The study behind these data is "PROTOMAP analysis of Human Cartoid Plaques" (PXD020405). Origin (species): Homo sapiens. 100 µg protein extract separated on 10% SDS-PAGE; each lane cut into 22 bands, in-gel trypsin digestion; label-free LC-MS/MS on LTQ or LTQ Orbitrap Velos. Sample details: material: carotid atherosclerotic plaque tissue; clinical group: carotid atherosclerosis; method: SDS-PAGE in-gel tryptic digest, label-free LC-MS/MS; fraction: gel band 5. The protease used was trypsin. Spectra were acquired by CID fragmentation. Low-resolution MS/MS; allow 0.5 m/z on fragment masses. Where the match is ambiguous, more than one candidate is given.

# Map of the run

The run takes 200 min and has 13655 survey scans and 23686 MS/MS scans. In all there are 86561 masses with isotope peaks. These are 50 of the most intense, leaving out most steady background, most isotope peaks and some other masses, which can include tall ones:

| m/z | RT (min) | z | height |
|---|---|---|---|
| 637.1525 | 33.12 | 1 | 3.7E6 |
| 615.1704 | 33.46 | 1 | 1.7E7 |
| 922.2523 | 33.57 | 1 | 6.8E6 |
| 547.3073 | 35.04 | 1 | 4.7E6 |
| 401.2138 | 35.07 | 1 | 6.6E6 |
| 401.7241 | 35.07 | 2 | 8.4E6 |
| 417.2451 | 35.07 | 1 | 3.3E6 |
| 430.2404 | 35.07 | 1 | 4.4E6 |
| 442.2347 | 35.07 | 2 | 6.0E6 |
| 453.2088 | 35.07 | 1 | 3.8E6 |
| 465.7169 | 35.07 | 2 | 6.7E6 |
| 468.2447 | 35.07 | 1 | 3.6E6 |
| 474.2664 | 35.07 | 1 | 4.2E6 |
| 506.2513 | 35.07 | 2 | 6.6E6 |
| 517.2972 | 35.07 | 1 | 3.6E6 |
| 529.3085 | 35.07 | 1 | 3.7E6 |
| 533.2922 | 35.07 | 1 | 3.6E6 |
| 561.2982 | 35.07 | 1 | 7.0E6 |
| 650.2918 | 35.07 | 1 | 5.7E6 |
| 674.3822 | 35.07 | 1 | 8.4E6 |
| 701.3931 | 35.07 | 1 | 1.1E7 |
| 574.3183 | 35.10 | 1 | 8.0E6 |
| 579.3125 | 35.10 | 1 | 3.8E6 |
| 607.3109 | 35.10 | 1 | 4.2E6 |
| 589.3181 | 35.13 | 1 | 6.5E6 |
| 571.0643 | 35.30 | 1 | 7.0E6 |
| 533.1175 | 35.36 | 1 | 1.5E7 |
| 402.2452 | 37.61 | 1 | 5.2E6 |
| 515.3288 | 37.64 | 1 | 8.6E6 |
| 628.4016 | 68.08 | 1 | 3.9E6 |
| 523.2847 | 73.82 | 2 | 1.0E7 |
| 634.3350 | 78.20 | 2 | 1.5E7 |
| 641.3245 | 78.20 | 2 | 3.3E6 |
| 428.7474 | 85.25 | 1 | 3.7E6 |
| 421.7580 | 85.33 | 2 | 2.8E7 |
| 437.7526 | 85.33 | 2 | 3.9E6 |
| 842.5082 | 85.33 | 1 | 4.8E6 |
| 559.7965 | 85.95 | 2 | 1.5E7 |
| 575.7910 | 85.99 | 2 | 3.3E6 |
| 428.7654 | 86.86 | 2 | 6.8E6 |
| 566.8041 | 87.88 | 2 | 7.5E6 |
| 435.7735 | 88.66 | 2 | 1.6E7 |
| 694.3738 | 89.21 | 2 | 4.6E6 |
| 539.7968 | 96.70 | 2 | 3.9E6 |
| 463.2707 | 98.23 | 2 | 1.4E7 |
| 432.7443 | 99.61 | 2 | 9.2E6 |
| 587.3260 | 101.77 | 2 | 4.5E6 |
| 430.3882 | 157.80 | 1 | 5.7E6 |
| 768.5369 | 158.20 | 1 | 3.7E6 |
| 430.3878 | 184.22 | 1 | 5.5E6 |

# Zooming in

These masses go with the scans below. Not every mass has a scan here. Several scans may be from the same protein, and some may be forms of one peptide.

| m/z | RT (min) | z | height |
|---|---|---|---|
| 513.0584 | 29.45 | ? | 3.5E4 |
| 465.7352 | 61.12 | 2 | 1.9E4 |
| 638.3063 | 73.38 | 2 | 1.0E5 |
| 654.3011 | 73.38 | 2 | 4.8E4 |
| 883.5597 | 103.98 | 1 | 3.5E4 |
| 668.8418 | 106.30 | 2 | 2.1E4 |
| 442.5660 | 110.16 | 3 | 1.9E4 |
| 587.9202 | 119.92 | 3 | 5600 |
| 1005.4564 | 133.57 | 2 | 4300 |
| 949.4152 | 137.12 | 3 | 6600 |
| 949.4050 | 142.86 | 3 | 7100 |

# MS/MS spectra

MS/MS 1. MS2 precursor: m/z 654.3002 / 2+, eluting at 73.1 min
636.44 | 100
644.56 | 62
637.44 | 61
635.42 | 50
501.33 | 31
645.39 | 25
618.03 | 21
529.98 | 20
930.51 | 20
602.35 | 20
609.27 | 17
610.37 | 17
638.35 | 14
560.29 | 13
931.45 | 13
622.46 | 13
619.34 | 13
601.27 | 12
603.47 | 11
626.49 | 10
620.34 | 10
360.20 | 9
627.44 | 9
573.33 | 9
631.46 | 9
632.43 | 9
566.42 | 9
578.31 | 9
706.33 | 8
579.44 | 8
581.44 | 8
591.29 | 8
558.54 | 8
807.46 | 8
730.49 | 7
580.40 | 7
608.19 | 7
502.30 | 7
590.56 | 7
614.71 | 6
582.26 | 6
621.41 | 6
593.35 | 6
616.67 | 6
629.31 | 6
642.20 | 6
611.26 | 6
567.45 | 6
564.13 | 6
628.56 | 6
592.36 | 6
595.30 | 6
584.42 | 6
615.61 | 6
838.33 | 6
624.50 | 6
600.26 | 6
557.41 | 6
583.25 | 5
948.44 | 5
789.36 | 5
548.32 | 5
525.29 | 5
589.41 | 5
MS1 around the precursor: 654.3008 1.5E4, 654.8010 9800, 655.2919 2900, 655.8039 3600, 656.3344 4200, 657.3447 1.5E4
Sequences that fit:
1. SSGQW(diox)QTPGATR (0.90)
Protein: Complement C2 (C2, P06681)
Fragment annotation:
| m/z | ion |
|---|---|
| 501.33 | y5 |
| 930.51 | y8-H2O |
| 602.35 | y6 |
| 560.29 | b5-H2O |
| 931.45 | y8-H2O isotope |
| 360.20 | b4 |
| 578.31 | b5 |
| 706.33 | b6 |
| 807.46 | b7 |
| 730.49 | y7 |
| 502.30 | y5 isotope |
| 584.42 | y6-H2O |
| 948.44 | y8 |
| 789.36 | b7-H2O |

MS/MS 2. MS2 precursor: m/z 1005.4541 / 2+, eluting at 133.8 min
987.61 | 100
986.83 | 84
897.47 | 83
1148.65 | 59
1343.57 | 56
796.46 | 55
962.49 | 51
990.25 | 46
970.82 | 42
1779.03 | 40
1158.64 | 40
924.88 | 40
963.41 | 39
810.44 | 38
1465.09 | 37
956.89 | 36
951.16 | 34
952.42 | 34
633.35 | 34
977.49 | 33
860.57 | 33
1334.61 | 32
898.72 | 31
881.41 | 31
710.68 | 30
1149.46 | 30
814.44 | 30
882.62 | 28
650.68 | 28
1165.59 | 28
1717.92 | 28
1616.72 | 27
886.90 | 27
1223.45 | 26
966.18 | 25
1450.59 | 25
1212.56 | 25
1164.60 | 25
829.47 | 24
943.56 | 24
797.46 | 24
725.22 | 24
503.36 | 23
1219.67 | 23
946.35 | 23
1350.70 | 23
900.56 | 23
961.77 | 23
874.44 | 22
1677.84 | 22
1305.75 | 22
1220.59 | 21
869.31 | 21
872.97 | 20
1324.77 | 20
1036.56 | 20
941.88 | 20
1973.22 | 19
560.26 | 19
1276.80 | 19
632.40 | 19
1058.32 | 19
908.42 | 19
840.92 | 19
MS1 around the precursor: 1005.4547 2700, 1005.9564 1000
Sequences that fit:
1. M(ox)VSDINN(deam)AWGC(cam)LEQVEK (0.55)
2. M(ox)VSDINNAWGC(cam)LEQVEK picked at isotope +1 (0.10)
Protein: Alpha-actinin-1 (ACTN1, P12814), if the peptide is right
Fragment annotation (first sequence):
| m/z | ion |
|---|---|
| 1148.65 | y9 |
| 962.49 | y8 |
| 963.41 | y8 isotope |
| 1334.61 | y11 |
| 1149.46 | y9 isotope |
| 725.22 | y12^2+ |
| 503.36 | y4 |
| 1219.67 | y10 |
| 1350.70 | a12 |
| 1220.59 | y10 isotope |
| 632.40 | y5 |

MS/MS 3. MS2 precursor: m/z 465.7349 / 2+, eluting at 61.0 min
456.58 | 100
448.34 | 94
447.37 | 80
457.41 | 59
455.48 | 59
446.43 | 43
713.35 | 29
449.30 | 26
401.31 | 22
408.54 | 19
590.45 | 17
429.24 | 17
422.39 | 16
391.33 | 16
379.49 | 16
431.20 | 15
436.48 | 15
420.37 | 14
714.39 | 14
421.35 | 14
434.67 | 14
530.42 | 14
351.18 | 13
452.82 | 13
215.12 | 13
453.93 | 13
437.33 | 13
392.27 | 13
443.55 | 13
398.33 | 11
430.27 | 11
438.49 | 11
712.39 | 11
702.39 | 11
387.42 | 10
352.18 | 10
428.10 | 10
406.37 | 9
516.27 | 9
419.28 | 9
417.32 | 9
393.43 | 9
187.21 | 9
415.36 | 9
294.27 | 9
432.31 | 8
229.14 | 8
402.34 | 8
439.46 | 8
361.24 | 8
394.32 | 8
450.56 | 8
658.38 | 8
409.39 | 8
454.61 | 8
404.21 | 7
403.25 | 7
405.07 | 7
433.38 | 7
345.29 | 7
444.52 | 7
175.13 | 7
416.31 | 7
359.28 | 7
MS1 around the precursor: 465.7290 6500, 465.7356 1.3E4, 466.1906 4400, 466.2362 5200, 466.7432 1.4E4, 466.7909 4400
Sequences that fit:
1. KSGGAEEPR (0.95)
Protein: Golgin subfamily A member 6-like protein 4 (GOLGA6L4, A6NEF3) (or a close relative)
Fragment annotation:
| m/z | ion |
|---|---|
| 456.58 | parent-H2O^2+ |
| 401.31 | y3 or b5 |
| 530.42 | y4 or b6 |
| 658.38 | y6 |
| 175.13 | y1 |

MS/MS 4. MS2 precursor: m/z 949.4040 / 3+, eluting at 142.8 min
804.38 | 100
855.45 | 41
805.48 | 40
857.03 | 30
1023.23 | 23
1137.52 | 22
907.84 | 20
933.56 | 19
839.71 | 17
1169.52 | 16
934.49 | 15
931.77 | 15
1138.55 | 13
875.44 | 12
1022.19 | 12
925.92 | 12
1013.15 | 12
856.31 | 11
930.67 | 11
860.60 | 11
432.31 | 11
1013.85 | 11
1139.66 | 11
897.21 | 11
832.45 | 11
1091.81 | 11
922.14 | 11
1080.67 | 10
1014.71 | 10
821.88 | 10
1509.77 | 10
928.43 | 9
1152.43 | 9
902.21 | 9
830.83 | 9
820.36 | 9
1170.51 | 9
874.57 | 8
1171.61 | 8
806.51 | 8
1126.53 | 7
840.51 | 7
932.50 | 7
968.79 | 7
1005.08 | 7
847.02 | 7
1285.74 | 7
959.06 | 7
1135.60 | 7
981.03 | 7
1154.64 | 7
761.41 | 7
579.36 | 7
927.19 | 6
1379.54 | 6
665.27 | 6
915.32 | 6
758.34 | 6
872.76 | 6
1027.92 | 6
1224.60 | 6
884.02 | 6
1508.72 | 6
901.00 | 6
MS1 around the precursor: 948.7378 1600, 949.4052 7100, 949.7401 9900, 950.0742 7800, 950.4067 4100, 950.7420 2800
Sequences that fit:
1. NM(diox)NC(cam)IEM(ox)GGNPLENSGFEPGAFDGLK (0.35)
Protein: Biglycan (BGN, P21810), if the peptide is right
Fragment annotation:
| m/z | ion |
|---|---|
| 804.38 | y8 |
| 855.45 | b15^2+ |
| 805.48 | y8 isotope |
| 1137.52 | y11 |
| 933.56 | y9 |
| 839.71 | y16^2+ |
| 1169.52 | b10 |
| 1138.55 | y11 isotope |
| 1022.19 | b18^2+ |
| 1013.15 | b18-H2O^2+ |
| 432.31 | y4 |
| 1091.81 | y21^2+ |
| 1080.67 | y10 |
| 1152.43 | b10-NH3 |
| 1170.51 | b10 isotope |
| 579.36 | y5 |
| 1379.54 | b12 |
| 665.27 | b5 |
| 1224.60 | y12 |
| 884.02 | b16^2+ |
| 1508.72 | b13 |

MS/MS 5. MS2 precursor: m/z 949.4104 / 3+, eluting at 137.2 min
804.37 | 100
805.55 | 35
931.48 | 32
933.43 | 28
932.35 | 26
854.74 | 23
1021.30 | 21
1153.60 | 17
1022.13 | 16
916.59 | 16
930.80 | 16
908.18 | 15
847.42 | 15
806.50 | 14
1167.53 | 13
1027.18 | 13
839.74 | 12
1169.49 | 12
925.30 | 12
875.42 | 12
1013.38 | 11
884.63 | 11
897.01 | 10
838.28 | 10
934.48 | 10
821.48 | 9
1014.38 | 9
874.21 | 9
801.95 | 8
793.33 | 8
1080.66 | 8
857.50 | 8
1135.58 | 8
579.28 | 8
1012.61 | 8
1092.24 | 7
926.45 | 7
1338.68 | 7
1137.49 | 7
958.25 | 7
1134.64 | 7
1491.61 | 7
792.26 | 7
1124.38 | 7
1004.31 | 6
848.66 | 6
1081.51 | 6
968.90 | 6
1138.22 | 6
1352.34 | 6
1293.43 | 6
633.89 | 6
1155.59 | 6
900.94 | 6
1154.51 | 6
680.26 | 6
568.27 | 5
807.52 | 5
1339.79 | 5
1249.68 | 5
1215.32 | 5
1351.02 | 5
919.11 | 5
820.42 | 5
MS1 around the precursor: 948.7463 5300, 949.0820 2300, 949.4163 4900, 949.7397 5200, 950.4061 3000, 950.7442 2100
Sequences that fit:
1. NMNC(cam)IEM(diox)GGNP(ox)LENSGFEPGAFDGLK (0.25)
2. NM(ox)NC(cam)IEM(diox)GGNPLENSGFEPGAFDGLK (0.10)
The peaks do not settle the modification site.
Protein: Biglycan (BGN, P21810), if the peptide is right
Fragment annotation (first sequence):
| m/z | ion |
|---|---|
| 804.37 | y8 |
| 805.55 | y8 isotope |
| 933.43 | y9 |
| 1021.30 | b9-H2O |
| 1153.60 | b10 |
| 908.18 | b7-NH3 |
| 847.42 | y16^2+ |
| 925.30 | b7 |
| 934.48 | y9 isotope |
| 1080.66 | y10 |
| 579.28 | y5 |
| 926.45 | b7 isotope |
| 1338.68 | y13 |
| 1137.49 | y11 |
| 1134.64 | b21^2+ |
| 1081.51 | y10 isotope |
| 1154.51 | b10 isotope |
| 1339.79 | y13 isotope |

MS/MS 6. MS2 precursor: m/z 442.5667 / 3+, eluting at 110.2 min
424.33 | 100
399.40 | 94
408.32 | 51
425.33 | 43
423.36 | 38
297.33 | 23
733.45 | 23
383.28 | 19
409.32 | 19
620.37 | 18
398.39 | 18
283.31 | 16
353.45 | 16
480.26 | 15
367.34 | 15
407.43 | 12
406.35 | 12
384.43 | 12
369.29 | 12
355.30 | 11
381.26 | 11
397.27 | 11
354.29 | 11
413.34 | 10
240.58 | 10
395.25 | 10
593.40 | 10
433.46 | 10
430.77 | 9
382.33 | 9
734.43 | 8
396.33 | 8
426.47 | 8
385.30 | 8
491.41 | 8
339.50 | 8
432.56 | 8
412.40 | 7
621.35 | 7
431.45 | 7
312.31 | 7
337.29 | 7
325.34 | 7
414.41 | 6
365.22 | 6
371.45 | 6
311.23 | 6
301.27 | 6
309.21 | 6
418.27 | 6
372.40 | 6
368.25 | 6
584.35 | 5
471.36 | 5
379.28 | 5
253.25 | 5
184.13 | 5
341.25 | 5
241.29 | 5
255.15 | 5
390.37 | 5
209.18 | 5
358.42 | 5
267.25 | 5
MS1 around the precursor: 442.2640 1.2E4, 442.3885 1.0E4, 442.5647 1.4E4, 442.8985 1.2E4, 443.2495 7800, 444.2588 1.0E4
Sequences that fit:
1. HQDVLLSEQTR (0.40)
Protein: Centriolin (CNTRL, Q7Z7A1), if the peptide is right
Fragment annotation:
| m/z | ion |
|---|---|
| 297.33 | b5^2+ |
| 733.45 | y6 |
| 620.37 | y5 |
| 480.26 | b4 |
| 367.34 | y6^2+ |
| 381.26 | b3 |
| 397.27 | b7^2+ |
| 240.58 | b4^2+ |
| 593.40 | b5 |
| 734.43 | y6 isotope |
| 621.35 | y5 isotope |

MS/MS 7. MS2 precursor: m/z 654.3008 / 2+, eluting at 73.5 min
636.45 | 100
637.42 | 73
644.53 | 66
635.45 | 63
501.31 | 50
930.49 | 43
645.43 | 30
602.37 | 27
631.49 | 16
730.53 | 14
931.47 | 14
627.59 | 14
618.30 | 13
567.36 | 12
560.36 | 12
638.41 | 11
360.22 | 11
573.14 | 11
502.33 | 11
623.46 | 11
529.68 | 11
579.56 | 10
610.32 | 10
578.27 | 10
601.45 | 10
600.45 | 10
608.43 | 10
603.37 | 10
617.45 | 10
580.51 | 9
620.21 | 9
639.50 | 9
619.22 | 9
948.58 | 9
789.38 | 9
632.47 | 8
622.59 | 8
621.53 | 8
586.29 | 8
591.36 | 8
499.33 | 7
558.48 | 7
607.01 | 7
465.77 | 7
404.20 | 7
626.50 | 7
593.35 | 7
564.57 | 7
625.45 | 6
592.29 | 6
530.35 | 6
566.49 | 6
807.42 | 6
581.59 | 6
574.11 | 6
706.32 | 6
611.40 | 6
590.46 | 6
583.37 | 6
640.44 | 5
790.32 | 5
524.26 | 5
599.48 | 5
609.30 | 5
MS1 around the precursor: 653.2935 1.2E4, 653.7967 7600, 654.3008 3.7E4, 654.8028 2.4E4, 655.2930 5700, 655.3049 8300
The same precursor as scan 1 and at about the same time. The peaks in common include scan 1's b4, b5, b6, b7, y5, y6, y7 and y8.
Sequences that fit:
1. SSGQW(diox)QTPGATR (0.90)
Protein: Complement C2 (C2, P06681)
Fragment annotation:
| m/z | ion |
|---|---|
| 501.31 | y5 |
| 602.37 | y6 |
| 730.53 | y7 |
| 567.36 | y10^2+ |
| 360.22 | b4 |
| 502.33 | y5 isotope |
| 578.27 | b5 |
| 603.37 | y6 isotope |
| 948.58 | y8 |
| 789.38 | b7-H2O |
| 404.20 | y4 |
| 807.42 | b7 |
| 706.32 | b6 |

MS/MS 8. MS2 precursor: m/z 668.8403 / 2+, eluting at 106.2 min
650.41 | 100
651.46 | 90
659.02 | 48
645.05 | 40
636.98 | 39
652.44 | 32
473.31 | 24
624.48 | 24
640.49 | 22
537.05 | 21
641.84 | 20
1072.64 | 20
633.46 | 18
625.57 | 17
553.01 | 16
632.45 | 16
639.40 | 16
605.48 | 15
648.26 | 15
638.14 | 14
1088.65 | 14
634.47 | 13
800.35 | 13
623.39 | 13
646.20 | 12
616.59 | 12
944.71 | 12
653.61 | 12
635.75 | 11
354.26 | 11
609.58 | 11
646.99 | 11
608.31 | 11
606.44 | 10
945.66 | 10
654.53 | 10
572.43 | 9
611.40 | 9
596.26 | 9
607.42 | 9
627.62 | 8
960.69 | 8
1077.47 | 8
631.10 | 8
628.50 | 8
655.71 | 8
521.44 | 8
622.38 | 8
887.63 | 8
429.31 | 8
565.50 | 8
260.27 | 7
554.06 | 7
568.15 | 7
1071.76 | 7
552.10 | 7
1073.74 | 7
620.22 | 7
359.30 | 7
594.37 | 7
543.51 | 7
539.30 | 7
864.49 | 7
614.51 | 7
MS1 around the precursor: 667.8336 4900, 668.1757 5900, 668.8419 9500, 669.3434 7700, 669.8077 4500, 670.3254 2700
Sequences that fit:
1. TM(diox)QGSEVVNVLK (0.40)
Protein: Programmed cell death 6-interacting protein (PDCD6IP, Q8WUM4), if the peptide is right
Fragment annotation:
| m/z | ion |
|---|---|
| 473.31 | y4 |
| 537.05 | b5 |
| 1072.64 | y10 |
| 648.26 | b6-H2O |
| 800.35 | y7 |
| 944.71 | y9 |
| 572.43 | y5 |
| 1077.47 | b10 |
| 887.63 | y8 |
| 260.27 | y2 |
| 1073.74 | y10 isotope |
| 359.30 | y3 |
| 864.49 | b8 |

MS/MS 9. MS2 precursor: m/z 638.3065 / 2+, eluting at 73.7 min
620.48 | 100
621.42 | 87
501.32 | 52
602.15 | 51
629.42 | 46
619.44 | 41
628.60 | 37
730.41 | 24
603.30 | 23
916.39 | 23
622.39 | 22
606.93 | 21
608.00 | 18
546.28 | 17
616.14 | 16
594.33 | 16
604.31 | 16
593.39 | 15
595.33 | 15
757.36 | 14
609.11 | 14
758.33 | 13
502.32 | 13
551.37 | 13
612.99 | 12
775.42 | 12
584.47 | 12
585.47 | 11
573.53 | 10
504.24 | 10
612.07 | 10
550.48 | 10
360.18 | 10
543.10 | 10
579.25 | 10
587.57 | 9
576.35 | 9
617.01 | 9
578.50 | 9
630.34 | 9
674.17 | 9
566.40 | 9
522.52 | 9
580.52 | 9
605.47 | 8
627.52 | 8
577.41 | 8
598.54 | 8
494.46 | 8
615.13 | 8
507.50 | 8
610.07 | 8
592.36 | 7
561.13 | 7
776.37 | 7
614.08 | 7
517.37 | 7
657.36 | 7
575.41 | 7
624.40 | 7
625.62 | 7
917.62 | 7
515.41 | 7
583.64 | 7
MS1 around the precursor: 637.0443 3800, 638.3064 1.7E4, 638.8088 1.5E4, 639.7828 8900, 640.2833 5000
Compared with scan 1, this peptide measures about 31.99 Da lighter. Recurring here: that scan's b4, y5 and y7. Shifted by that mass: that scan's b5 to 546.28, b7 to 775.42, y8 to 916.39.
Sequences that fit:
1. SSGQWQTPGATR (0.99)
Protein: Complement C2 (C2, P06681)
Fragment annotation:
| m/z | ion |
|---|---|
| 501.32 | y5 |
| 629.42 | parent-H2O^2+ |
| 730.41 | y7 |
| 916.39 | y8 |
| 546.28 | b5 |
| 757.36 | b7-H2O |
| 502.32 | y5 isotope |
| 551.37 | y10^2+ |
| 775.42 | b7 |
| 360.18 | b4 |
| 776.37 | b7 isotope |
| 657.36 | b6-NH3 |

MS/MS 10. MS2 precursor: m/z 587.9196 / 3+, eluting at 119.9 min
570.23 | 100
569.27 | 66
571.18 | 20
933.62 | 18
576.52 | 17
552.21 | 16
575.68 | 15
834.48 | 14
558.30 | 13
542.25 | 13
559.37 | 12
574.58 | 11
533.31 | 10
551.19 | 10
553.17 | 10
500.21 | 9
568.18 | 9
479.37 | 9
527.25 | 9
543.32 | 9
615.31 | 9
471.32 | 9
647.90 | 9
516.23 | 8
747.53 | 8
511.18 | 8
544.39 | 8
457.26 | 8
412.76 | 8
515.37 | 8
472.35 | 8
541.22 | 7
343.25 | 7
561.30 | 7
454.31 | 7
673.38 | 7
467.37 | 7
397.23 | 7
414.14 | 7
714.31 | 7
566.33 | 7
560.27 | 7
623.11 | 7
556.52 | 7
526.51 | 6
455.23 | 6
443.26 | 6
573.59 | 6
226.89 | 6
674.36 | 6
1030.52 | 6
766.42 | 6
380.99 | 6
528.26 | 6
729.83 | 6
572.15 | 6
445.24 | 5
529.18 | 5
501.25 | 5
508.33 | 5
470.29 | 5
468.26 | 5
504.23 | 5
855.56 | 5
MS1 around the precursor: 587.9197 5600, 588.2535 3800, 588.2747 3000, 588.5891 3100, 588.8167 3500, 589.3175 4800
Sequences that fit:
1. ETADTDTADQVM(diox)ASFK (0.35)
Protein: Alpha-actinin-1 (ACTN1, P12814), if the peptide is right
Fragment annotation:
| m/z | ion |
|---|---|
| 574.58 | b11^2+ |
| 500.21 | b5-H2O |
| 479.37 | y8^2+ |
| 615.31 | y5 |
| 673.38 | y12^2+ |
| 714.31 | y6 |
| 766.42 | y14^2+ |

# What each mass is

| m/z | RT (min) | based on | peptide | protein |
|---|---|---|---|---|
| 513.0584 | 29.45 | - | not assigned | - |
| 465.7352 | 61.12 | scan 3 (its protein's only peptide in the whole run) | KSGGAEEPR | GOLGA6L4 (or a close relative) (rests on one peptide) |
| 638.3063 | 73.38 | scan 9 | SSGQWQTPGATR | C2 |
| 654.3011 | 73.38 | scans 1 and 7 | SSGQW(diox)QTPGATR | C2 |
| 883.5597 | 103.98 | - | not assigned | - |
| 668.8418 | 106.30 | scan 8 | TM(diox)QGSEVVNVLK (only a guess) | PDCD6IP, if the peptide is right |
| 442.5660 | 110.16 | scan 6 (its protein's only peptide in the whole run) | HQDVLLSEQTR (only a guess) | CNTRL, if the peptide is right (rests on one peptide) |
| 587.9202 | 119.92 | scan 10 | ETADTDTADQVM(diox)ASFK (only a guess) | ACTN1, if the peptide is right |
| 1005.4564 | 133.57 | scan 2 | M(ox)VSDINN(deam)AWGC(cam)LEQVEK (uncertain) | ACTN1, if the peptide is right |
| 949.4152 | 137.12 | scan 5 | NMNC(cam)IEM(diox)GGNP(ox)LENSGFEPGAFDGLK (only a guess) | BGN, if the peptide is right |
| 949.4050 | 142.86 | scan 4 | NM(diox)NC(cam)IEM(ox)GGNPLENSGFEPGAFDGLK (only a guess) | BGN, if the peptide is right |